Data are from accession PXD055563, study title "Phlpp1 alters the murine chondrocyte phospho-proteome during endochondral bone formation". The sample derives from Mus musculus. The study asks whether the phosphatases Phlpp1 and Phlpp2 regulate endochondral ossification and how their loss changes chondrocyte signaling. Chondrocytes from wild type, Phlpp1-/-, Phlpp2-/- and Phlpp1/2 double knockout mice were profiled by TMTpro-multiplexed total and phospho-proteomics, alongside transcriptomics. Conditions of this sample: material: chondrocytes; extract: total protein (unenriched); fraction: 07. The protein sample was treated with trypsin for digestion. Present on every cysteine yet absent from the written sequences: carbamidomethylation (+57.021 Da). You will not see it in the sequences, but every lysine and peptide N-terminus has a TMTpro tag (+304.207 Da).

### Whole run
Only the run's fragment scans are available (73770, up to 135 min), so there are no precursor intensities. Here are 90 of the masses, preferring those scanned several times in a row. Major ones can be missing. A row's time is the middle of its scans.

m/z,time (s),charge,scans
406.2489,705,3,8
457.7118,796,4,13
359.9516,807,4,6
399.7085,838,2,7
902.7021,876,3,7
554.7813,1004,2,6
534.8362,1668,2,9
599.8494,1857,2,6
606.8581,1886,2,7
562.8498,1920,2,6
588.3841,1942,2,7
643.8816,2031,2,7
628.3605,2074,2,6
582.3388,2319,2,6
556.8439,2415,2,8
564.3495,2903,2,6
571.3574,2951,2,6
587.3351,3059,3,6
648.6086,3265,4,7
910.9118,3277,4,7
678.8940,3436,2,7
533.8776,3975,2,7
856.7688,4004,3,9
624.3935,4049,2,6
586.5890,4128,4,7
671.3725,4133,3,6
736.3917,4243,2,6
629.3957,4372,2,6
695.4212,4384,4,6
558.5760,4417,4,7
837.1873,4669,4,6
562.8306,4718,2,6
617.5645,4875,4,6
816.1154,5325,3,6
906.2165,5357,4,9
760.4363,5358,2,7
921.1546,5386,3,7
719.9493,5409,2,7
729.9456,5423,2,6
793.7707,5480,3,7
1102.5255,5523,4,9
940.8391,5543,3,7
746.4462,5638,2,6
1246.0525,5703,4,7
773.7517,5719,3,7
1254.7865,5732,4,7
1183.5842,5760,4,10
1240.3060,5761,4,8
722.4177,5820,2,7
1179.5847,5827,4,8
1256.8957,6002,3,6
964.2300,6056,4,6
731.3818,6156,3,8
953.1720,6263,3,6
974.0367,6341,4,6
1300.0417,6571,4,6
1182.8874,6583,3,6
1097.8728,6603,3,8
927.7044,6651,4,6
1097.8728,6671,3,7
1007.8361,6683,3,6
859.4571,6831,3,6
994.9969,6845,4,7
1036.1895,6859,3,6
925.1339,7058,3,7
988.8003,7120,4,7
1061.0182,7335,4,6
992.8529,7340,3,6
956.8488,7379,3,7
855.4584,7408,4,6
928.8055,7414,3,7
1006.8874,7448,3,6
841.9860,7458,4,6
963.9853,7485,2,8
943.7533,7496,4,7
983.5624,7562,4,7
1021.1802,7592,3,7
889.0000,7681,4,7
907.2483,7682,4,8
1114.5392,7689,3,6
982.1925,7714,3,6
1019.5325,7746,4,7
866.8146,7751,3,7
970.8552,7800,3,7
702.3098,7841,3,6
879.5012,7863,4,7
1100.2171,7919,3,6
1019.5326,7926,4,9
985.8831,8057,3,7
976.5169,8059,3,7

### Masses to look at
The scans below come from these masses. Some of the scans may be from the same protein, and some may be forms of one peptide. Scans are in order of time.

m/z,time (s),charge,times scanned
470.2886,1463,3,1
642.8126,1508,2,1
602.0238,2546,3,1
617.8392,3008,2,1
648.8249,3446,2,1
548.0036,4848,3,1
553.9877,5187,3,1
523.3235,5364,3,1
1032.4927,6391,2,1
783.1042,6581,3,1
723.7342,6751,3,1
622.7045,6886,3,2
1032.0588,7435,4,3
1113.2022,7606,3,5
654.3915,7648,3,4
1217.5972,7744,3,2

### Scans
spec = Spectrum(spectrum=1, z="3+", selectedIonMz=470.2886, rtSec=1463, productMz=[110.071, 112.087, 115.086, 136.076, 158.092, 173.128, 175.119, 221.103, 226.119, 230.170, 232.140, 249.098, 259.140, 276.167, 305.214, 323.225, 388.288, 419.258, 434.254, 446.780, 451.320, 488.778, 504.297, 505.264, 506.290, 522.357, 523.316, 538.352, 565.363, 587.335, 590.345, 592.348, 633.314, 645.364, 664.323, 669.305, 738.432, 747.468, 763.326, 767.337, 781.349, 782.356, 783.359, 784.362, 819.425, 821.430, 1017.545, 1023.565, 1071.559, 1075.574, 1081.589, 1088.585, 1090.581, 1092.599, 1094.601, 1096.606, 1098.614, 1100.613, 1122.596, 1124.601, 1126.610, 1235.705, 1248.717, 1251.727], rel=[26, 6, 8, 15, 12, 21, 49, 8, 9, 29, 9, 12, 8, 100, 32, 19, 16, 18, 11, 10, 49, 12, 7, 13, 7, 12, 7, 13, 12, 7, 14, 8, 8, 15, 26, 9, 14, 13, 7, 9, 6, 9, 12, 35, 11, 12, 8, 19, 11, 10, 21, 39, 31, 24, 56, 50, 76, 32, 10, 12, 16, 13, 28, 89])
Peak labels: 112.09: Imm-R-NH3; 305.21: whole tag; 419.26: b(1); 451.32: y(1); 506.29: b(2); 522.36: y(2); 645.36: b(3)-NH3; 747.47: y(4)
Candidates, best first:
- NSRPQAK (90%)

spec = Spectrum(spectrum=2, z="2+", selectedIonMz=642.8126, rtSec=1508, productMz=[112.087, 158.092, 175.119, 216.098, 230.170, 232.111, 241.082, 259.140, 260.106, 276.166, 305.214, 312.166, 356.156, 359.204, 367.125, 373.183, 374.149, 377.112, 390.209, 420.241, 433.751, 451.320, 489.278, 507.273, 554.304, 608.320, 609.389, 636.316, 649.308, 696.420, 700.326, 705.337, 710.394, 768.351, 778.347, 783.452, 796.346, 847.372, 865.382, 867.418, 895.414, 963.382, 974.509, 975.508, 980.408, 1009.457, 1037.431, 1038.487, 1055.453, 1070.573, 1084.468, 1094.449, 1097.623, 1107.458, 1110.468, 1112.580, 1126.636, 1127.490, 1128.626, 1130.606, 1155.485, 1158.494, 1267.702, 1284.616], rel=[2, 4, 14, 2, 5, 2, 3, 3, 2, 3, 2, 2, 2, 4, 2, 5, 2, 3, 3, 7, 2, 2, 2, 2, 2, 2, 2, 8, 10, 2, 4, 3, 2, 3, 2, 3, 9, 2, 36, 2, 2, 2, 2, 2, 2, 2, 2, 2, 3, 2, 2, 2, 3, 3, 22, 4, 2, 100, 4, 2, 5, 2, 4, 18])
Peak labels: 112.09: Imm-R-NH3; 158.09: y(1)-NH3; 175.12: y(1); 259.14: y(2)-NH3; 276.17: y(2); 305.21: whole tag; 373.18: y(3)-NH3; 374.15: int CVN; 377.11: int SEC; 390.21: y(3); 420.24: b(1); 489.28: y(4); 507.27: b(2); 608.32: a(3); 636.32: b(3); 649.31: y(5); 768.35: a(4); 778.35: y(6); 796.35: b(4); 847.37: y(7)-H2O; 865.38: y(7); 867.42: a(5); 895.41: b(5); 1009.46: b(6); 1284.62: prec
Candidates, best first:
- DSECVNTR (99%)

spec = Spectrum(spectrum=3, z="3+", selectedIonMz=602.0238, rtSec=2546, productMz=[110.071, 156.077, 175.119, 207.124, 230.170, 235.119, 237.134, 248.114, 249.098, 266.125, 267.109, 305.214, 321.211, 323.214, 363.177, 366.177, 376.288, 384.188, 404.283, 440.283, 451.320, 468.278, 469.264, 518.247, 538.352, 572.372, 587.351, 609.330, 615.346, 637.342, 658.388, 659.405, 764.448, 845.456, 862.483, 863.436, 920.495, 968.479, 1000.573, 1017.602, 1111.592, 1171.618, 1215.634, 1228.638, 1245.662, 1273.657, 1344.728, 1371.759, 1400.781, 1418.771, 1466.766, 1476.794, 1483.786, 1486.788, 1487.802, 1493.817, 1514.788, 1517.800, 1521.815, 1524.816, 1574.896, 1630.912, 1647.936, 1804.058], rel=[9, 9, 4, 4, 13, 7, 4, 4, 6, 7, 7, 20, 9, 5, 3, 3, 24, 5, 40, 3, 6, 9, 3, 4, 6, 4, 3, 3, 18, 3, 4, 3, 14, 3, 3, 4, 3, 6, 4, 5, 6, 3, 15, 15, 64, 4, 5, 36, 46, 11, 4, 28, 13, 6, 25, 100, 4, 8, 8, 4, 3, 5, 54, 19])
Peak labels: 305.21: whole tag; 376.29: a(1); 404.28: b(1); 451.32: y(1); 538.35: y(2); 572.37: b(3); 659.41: b(4); 764.45: y(4); 1000.57: y(6)-NH3; 1017.60: y(6); 1400.78: y(10); 1804.06: prec
Candidates, best first:
- VPASQPRPESK (99%)

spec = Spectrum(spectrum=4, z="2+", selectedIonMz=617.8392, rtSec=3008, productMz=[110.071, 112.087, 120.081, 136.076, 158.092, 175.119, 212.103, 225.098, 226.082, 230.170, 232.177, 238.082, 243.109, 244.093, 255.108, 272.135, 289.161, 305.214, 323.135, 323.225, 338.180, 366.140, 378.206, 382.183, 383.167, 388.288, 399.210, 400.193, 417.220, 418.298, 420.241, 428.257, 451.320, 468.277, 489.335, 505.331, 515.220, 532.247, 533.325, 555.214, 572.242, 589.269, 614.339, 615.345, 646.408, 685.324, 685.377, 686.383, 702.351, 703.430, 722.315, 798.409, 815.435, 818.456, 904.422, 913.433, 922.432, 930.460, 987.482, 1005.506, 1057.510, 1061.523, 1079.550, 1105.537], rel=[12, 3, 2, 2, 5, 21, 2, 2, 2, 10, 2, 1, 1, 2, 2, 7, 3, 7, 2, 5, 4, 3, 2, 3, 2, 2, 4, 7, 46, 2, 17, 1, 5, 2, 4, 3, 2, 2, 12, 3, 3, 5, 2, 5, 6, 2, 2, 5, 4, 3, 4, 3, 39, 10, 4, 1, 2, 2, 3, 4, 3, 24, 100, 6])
Peak labels: 112.09: Imm-R-NH3; 158.09: y(1)-NH3; 175.12: y(1); 243.11: int QN; 244.09: int DQ; 272.14: y(2)-NH3; 289.16: y(2); 305.21: whole tag; 399.21: y(3)-H2O; 400.19: y(3)-NH3; 417.22: y(3); 420.24: b(1); 505.33: a(2); 515.22: y(4)-NH3; 532.25: y(4); 533.33: b(2); 572.24: y(5)-NH3; 589.27: y(5); 646.41: b(3); 685.32: y(6)-NH3; 702.35: y(6); 703.43: b(4); 798.41: y(7)-NH3; 815.44: y(7); 818.46: b(5)
Candidates, best first:
- DLIGDQNR (99%)

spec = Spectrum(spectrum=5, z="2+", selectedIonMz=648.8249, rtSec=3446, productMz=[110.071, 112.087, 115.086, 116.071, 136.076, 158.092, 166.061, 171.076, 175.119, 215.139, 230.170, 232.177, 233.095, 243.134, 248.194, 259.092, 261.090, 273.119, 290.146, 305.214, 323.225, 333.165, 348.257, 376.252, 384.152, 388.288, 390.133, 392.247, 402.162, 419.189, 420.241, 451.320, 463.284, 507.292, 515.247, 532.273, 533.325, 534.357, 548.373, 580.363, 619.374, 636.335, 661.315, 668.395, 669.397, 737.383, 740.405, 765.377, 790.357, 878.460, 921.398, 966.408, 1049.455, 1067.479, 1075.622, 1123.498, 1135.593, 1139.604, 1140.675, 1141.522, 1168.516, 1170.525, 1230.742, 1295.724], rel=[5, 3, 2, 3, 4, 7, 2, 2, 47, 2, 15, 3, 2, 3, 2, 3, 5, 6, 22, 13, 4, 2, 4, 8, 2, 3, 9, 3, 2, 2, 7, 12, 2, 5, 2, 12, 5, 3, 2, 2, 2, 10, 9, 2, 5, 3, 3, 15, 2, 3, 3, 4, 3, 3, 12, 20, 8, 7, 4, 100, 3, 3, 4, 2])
Peak labels: 112.09: Imm-R-NH3; 158.09: y(1)-NH3; 175.12: y(1); 273.12: y(2)-NH3; 290.15: y(2); 305.21: whole tag; 348.26: a(1); 376.25: b(1); 390.13: int MEE; 402.16: y(3)-NH3; 419.19: y(3); 507.29: b(2); 515.25: y(4)-NH3; 532.27: y(4); 636.34: b(3); 661.32: y(5); 737.38: a(4); 765.38: b(4); 790.36: y(6); 878.46: b(5); 921.40: y(7)
Candidates, best first:
- AMEELEDR (99%)

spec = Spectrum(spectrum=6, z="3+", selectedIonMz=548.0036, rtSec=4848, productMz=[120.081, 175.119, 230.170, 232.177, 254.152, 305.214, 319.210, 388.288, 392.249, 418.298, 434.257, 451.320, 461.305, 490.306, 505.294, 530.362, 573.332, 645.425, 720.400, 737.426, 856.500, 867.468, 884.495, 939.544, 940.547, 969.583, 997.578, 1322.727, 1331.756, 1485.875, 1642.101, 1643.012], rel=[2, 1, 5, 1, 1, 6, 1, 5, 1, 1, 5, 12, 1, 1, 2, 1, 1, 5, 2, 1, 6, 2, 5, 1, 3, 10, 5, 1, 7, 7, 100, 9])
Peak labels: 120.08: Imm-F; 305.21: whole tag; 451.32: y(1); 530.36: y(2)-H2O; 573.33: b(2)-NH3; 645.43: y(3); 720.40: b(3)-NH3; 737.43: b(3); 856.50: a(4); 867.47: b(4)-NH3; 884.50: b(4); 969.58: a(5); 997.58: b(5)
Candidates, best first:
- REFFLPPK (98%)

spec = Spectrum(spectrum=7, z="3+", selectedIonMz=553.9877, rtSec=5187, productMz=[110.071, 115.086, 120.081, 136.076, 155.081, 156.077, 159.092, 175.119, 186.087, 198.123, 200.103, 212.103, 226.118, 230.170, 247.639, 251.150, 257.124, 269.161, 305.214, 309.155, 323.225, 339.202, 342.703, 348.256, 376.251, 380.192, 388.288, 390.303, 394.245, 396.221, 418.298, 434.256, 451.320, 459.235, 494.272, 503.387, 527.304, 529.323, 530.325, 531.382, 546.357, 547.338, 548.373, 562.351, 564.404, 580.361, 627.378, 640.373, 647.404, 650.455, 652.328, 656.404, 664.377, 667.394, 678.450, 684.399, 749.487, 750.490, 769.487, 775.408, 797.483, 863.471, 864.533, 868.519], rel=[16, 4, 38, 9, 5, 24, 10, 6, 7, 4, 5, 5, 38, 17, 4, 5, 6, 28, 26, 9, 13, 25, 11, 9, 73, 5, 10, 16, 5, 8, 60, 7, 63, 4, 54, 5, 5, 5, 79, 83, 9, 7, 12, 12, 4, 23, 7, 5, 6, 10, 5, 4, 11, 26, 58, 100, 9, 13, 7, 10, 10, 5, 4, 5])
Peak labels: 110.07: Imm-H; 156.08: y(1); 212.10: int GPG; 247.64: y(4)++; 251.15: y(2)-H2O; 257.12: int AQG; 269.16: y(2); 305.21: whole tag; 309.16: int PGPG; 339.20: int LPQ; 348.26: a(1); 376.25: b(1); 380.19: y(3)-NH3; 396.22: int QGLP; 494.27: y(4); 530.33: b(3); 627.38: b(4); 656.40: a(5); 664.38: y(6); 684.40: b(5); 769.49: a(6); 775.41: y(7)-NH3; 797.48: b(6); 863.47: y(8); 868.52: b(7)
Candidates, best first:
- APGPGLAQGLPQLH (99%)

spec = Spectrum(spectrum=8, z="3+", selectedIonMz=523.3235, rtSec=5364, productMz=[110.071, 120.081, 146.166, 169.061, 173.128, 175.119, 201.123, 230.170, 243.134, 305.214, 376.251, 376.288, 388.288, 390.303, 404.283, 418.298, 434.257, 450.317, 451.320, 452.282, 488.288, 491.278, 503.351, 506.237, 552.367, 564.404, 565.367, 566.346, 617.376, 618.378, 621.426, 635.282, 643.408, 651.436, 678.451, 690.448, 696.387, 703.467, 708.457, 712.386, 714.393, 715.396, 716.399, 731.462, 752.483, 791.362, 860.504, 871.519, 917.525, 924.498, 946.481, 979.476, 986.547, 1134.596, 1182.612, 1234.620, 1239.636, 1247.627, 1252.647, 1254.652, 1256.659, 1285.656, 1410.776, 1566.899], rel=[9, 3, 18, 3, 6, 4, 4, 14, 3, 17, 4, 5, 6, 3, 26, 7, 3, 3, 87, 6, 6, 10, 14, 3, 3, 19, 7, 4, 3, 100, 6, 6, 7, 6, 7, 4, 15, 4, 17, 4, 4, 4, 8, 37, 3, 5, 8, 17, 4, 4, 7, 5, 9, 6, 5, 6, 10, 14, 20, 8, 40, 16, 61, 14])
Peak labels: 173.13: int SL-CO; 201.12: int SL; 243.13: int LE; 305.21: whole tag; 376.29: a(1); 404.28: b(1); 451.32: y(1); 503.35: b(2); 564.40: y(2); 618.38: b(3); 651.44: y(3); 690.45: y(4)-H2O; 703.47: a(4); 708.46: y(4); 731.46: b(4); 860.50: b(5); 917.53: b(6); 986.55: b(7)-H2O
Candidates, best first:
- VVDLEGSLK (99%)

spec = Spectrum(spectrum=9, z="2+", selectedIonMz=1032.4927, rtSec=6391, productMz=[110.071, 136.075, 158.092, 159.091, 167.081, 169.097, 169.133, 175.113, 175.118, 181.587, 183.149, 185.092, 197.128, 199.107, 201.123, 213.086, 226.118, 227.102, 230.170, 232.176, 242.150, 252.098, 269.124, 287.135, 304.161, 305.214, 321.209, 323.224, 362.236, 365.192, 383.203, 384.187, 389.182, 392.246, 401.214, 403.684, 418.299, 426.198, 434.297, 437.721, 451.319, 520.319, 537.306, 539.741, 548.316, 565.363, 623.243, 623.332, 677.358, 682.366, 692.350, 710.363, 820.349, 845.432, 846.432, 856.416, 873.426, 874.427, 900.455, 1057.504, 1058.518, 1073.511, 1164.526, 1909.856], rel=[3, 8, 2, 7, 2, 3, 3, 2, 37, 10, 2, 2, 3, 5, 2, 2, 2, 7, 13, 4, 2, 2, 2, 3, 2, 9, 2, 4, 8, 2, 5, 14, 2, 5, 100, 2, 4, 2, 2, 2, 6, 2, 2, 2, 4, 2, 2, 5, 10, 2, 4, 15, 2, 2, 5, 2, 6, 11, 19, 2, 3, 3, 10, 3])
Peak labels: 158.09: y(1)-NH3; 159.09: Imm-W; 175.12: y(1); 185.09: int DP-CO; 199.11: int PE-CO; 213.09: int DP; 227.10: int PE; 287.14: y(2)-NH3; 304.16: y(2); 305.21: whole tag; 362.24: b(1); 383.20: y(3)-H2O; 384.19: y(3)-NH3; 401.21: y(3); 520.32: a(2); 548.32: b(2); 677.36: b(3); 845.43: b(4)-H2O; 900.46: y(7); 1164.53: b(7)
Candidates, best first:
- GWEWEGDWVVDPER (99%)

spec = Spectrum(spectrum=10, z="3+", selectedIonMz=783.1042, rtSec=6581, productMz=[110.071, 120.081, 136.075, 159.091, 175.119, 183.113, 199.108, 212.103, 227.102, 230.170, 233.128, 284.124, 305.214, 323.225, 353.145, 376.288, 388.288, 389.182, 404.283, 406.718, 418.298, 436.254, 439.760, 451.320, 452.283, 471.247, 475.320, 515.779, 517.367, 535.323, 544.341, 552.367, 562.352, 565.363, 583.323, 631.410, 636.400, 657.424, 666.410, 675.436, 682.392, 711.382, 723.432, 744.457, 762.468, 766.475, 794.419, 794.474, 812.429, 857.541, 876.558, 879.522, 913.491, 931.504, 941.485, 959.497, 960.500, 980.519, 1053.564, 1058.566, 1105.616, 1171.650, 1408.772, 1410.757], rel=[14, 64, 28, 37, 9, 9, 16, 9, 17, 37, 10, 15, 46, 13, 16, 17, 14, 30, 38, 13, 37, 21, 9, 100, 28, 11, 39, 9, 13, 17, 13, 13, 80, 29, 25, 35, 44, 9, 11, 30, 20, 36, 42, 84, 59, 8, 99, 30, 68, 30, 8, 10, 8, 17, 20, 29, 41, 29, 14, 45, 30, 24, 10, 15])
Peak labels: 120.08: Imm-F; 284.12: int PEG; 305.21: whole tag; 451.32: y(1); 452.28: b(1); 565.36: y(2); 583.32: b(2); 636.40: y(3); 711.38: b(3); 794.42: b(4)-H2O; 812.43: b(4); 879.52: y(6); 931.50: a(5); 941.49: b(5)-H2O; 959.50: b(5); 1058.57: b(6); 1105.62: y(8); 1171.65: b(7)
Candidates, best first:
- FMQTFVLAPEGSVANK (98%)

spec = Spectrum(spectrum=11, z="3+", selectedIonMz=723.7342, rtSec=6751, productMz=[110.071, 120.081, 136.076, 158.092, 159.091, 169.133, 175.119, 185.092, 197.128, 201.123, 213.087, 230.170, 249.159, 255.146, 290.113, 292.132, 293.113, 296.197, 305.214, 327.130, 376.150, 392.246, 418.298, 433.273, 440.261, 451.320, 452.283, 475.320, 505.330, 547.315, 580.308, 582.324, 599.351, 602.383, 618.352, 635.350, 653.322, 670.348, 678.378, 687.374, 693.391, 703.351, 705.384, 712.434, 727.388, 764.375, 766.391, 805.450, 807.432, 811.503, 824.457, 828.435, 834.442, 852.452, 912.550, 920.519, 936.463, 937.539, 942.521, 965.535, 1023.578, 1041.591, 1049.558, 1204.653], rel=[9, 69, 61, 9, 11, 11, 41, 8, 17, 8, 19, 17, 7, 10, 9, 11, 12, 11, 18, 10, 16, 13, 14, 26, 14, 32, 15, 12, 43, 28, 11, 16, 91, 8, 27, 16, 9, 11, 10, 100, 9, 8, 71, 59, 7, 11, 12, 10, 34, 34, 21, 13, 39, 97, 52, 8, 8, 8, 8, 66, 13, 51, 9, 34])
Peak labels: 120.08: Imm-F; 136.08: Imm-Y; 158.09: y(1)-NH3; 169.13: int PV-CO; 175.12: y(1); 197.13: int PV; 201.12: int TV; 293.11: int YE; 296.20: int PVV; 305.21: whole tag; 433.27: b(1); 547.32: b(2); 582.32: y(5)-NH3; 599.35: y(5); 618.35: b(3); 687.37: b(4)-H2O; 705.38: b(4); 712.43: y(6); 811.50: y(7); 824.46: a(5); 834.44: b(5)-H2O; 852.45: b(5); 912.55: y(8); 937.54: a(6); 965.54: b(6); 1023.58: y(9)-H2O; 1041.59: y(9); 1204.65: y(10)
Candidates, best first:
- QNASFLYETVLPVVER (99%)
Apparently also in the isolation window: SIPPYNTEVTETTIVITWTPAPR [z=4] - 440.26: y(4); 505.33: b(2); 602.38: b(3); 727.39: y(6); 828.44: y(7)

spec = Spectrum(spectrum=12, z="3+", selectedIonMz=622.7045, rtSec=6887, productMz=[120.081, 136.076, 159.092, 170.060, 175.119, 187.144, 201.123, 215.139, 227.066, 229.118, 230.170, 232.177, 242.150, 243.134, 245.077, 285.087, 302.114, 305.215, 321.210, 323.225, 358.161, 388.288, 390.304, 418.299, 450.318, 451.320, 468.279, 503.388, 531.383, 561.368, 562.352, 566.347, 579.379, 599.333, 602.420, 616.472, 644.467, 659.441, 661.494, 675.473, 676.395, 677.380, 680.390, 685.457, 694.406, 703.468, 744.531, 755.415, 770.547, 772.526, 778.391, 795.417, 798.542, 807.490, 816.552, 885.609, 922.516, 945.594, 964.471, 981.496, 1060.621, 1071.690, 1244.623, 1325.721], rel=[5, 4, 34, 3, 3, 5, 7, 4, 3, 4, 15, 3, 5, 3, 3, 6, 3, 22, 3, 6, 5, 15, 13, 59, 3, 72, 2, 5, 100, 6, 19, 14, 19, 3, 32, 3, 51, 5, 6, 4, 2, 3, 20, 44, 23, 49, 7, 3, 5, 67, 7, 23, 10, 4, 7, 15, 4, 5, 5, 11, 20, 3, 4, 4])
Peak labels: 159.09: Imm-W; 242.15: int IQ; 302.11: int WD; 305.22: whole tag; 390.30: a(1); 418.30: b(1); 451.32: y(1); 503.39: a(2); 531.38: b(2); 566.35: y(2); 616.47: a(3); 644.47: b(3); 680.39: y(3); 744.53: a(4); 772.53: b(4); 778.39: y(4)-NH3; 795.42: y(4); 885.61: b(5); 964.47: y(5)-NH3; 981.50: y(5); 1071.69: b(6)
Candidates, best first:
- LIIQIWDNDK (99%)

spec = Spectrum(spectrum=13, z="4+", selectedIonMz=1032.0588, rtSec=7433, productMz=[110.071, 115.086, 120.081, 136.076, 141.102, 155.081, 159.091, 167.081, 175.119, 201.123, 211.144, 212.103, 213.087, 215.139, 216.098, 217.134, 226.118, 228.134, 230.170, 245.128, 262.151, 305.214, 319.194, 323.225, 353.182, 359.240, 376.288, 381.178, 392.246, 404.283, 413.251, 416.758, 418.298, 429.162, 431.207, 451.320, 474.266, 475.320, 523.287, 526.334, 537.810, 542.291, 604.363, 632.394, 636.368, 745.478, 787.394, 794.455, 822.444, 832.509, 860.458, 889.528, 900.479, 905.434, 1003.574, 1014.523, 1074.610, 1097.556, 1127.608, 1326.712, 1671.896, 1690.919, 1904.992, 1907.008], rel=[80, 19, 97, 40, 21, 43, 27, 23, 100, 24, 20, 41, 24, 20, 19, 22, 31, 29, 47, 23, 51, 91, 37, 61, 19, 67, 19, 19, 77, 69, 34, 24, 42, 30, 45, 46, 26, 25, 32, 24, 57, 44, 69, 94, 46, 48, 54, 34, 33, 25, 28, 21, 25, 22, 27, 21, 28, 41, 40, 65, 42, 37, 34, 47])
Peak labels: 175.12: y(1); 226.12: int GPA; 228.13: int GLG; 305.21: whole tag; 376.29: a(1); 381.18: int PPGE; 404.28: b(1); 632.39: b(3); 745.48: b(4); 832.51: b(5); 860.46: y(8); 889.53: b(6); 1003.57: b(7); 1014.52: y(20)-NH3++; 1074.61: b(8); 1326.71: y(12); 1690.92: y(16)
Candidates, best first:
- VLDLSGNALETLPPGEGLGPAEPPGLPQLQSLNLSGNR (90%)

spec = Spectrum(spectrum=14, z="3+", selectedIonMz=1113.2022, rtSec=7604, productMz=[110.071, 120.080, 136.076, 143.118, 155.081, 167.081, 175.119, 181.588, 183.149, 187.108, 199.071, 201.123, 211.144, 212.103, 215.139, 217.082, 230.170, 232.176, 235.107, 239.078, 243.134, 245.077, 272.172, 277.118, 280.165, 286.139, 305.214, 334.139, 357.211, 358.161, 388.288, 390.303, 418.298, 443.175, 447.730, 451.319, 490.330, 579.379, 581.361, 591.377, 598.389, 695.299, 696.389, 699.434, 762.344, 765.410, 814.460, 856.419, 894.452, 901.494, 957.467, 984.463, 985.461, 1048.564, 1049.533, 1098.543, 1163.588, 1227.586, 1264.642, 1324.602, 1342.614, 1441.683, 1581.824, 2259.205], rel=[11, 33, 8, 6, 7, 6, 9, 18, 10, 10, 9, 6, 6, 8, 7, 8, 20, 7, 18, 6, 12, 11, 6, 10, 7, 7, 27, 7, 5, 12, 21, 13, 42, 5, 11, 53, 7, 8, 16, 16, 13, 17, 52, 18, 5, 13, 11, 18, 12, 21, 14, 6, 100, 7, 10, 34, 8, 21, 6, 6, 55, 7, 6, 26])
Peak labels: 120.08: Imm-F; 136.08: Imm-Y; 199.07: int TD-H2O; 215.14: int LT; 217.08: int TD; 235.11: int FS; 243.13: int EL; 245.08: int ED; 277.12: int FE; 286.14: int DVA; 305.21: whole tag; 334.14: int ADF; 358.16: int LED; 390.30: a(1); 418.30: b(1); 451.32: y(1); 581.36: b(2); 598.39: y(2); 696.39: b(3); 699.43: y(3); 814.46: y(4); 856.42: b(4); 901.49: y(5); 957.47: a(5); 985.46: b(5); 1048.56: y(6); 1098.54: b(6); 1163.59: y(7); 1227.59: b(7); 1264.64: y(8); 1324.60: b(8)-H2O; 1342.61: b(8); 1441.68: b(9)
Candidates, best first:
- IYDCELEDVADFEGLTDFSDTFK (99%)

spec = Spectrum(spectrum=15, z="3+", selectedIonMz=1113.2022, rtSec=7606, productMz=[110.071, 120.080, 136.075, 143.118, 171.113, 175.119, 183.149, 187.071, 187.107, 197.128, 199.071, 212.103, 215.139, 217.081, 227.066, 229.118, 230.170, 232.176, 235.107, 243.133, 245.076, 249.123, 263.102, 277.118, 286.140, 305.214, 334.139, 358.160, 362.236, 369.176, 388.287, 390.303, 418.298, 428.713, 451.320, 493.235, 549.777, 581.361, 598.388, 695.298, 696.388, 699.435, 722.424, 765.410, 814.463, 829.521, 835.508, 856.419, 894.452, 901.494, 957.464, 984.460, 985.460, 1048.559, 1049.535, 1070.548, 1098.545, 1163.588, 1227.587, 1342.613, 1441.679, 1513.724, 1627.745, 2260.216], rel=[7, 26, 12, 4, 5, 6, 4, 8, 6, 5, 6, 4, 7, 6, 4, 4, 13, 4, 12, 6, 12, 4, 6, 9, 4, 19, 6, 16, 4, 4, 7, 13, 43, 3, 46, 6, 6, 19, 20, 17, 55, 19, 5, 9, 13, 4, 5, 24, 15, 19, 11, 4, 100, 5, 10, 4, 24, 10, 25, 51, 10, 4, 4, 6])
The same precursor as scan 14 and at about the same time. Shared peaks include that scan's b(9), y(1), y(2), y(3), y(4), y(5), y(6) and y(7).
Peak labels: 120.08: Imm-F; 136.08: Imm-Y; 143.12: int VA-CO; 171.11: int VA; 187.07: int AD; 197.13: int LT-H2O; 199.07: int TD-H2O; 215.14: int LT; 217.08: int TD; 227.07: int ED-H2O; 235.11: int FS; 243.13: int EL; 245.08: int ED; 249.12: int TF; 263.10: int DF; 277.12: int FE; 286.14: int DVA; 305.21: whole tag; 334.14: int ADF; 358.16: int LED; 390.30: a(1); 418.30: b(1); 451.32: y(1); 581.36: b(2); 598.39: y(2); 696.39: b(3); 699.44: y(3); 814.46: y(4); 856.42: b(4); 901.49: y(5); 957.46: a(5); 985.46: b(5); 1048.56: y(6); 1070.55: a(6); 1098.55: b(6); 1163.59: y(7); 1227.59: b(7); 1342.61: b(8); 1441.68: b(9); 1627.75: b(11)
Candidates, best first:
- IYDCELEDVADFEGLTDFSDTFK (99%)

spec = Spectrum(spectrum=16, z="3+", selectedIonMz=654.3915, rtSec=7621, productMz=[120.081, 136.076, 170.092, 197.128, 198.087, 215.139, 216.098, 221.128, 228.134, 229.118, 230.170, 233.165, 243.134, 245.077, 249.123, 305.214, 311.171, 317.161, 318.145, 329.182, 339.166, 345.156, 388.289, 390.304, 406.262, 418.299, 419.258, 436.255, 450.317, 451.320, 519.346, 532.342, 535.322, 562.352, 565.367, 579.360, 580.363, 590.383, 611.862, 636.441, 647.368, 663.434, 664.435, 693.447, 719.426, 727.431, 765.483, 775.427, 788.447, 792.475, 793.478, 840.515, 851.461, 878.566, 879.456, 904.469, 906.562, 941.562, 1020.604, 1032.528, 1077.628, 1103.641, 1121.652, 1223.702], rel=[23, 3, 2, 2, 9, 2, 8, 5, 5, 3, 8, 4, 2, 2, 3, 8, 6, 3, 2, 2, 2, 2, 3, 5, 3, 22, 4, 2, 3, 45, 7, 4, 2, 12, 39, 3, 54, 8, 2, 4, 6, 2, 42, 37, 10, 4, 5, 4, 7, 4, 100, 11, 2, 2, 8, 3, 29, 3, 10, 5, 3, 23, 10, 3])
Peak labels: 120.08: Imm-F; 198.09: int NT-H2O; 215.14: int EL-CO; 216.10: int NT; 221.13: int TF-CO; 228.13: int LN; 229.12: int VE; 243.13: int EL; 249.12: int TF; 305.21: whole tag; 311.17: int LNT-H2O; 329.18: int LNT; 390.30: a(1); 418.30: b(1); 451.32: y(1); 562.35: y(2)-H2O; 565.37: b(2); 580.36: y(2); 636.44: a(3); 664.44: b(3); 693.45: y(3); 765.48: a(4); 793.48: b(4); 840.52: y(4); 878.57: a(5); 906.56: b(5); 941.56: y(5); 1020.60: b(6); 1103.64: b(7)-H2O; 1121.65: b(7)
Candidates, best first:
- IFVELNTFLEK (99%)

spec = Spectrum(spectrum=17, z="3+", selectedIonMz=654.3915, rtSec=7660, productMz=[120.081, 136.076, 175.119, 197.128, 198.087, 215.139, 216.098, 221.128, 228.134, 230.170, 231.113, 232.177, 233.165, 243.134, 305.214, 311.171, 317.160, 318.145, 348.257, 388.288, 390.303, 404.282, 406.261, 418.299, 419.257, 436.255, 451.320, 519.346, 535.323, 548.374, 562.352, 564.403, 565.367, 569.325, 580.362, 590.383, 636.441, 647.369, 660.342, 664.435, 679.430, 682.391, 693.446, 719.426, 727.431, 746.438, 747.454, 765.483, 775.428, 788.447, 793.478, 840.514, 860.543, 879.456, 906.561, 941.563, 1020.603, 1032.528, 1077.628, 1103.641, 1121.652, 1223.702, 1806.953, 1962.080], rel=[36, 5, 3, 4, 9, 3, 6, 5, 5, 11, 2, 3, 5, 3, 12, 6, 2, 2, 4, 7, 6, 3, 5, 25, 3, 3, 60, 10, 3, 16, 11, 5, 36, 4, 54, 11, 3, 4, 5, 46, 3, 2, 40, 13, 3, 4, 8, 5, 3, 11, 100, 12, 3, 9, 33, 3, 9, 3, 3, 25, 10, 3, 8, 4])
The same precursor as scan 16. Recurring here: scan 16's b(5), b(6), b(7), y(1), y(2), y(3), y(4) and y(5).
Peak labels: 120.08: Imm-F; 198.09: int NT-H2O; 215.14: int EL-CO; 216.10: int NT; 228.13: int LN; 243.13: int EL; 305.21: whole tag; 390.30: a(1); 418.30: b(1); 451.32: y(1); 562.35: y(2)-H2O; 565.37: b(2); 580.36: y(2); 636.44: a(3); 664.44: b(3); 693.45: y(3); 765.48: a(4); 793.48: b(4); 840.51: y(4); 906.56: b(5); 941.56: y(5); 1020.60: b(6); 1103.64: b(7)-H2O; 1121.65: b(7)
Candidates, best first:
- IFVELNTFLEK (99%)

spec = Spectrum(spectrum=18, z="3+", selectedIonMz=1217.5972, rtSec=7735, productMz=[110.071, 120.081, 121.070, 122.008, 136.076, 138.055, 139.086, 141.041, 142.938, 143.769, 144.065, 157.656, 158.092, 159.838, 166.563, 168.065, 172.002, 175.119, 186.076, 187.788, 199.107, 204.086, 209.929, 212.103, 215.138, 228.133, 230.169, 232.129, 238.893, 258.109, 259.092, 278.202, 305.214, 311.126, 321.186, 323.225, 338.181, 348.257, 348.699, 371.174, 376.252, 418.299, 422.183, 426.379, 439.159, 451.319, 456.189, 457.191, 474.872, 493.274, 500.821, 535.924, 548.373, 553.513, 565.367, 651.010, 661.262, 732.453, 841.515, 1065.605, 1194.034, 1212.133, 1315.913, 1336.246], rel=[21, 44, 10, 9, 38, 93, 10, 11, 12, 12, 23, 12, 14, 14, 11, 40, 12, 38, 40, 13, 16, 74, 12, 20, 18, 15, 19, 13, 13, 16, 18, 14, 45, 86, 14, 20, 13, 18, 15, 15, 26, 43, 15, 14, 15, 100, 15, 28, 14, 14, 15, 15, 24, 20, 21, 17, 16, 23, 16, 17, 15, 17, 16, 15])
Peak labels: no ion series assigned
Candidates, best first: unknown

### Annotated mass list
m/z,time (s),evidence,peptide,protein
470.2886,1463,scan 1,NSRPQAK,Ccdc9
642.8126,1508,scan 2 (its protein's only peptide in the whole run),DSECVNTR,Ltbp2 (rests on one peptide)
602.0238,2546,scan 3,VPASQPRPESK,G3bp1
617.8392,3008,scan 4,DLIGDQNR,Myof
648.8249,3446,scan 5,AMEELEDR,Myof
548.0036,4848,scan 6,REFFLPPK,Myof
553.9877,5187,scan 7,APGPGLAQGLPQLH,Lrrc47
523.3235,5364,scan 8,VVDLEGSLK,Lrrc47
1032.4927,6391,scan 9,GWEWEGDWVVDPER,Myof
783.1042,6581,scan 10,FMQTFVLAPEGSVANK,G3bp1
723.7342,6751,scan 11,QNASFLYETVLPVVER,Exoc8
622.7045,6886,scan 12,LIIQIWDNDK,Myof
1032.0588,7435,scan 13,VLDLSGNALETLPPGEGLGPAEPPGLPQLQSLNLSGNR,Lrrc47
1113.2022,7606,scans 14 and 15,IYDCELEDVADFEGLTDFSDTFK,Myof
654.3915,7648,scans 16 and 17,IFVELNTFLEK,Myof
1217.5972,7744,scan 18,unlabelled,-

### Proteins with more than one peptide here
- Scans 3 and 10: 2 peptides of Ras GTPase-activating protein-binding protein 1 (G3bp1, P97855). These scans cover residues 108-123 and 275-285 of its 465 residues.
- Scans 4, 5, 6, 9, 12, 14, 15, 16 and 17: 7 peptides of Myoferlin (Myof, Q69ZN7). These scans cover residues 90-97, 524-534, 883-904, 1028-1035, 1467-1489 and 1870-1879 of its 2048 residues.
- Scans 7, 8 and 13: 3 peptides of Leucine-rich repeat-containing protein 47 (Lrrc47, Q505F5). These scans cover residues 67-80, 105-142 and 553-561 of its 581 residues.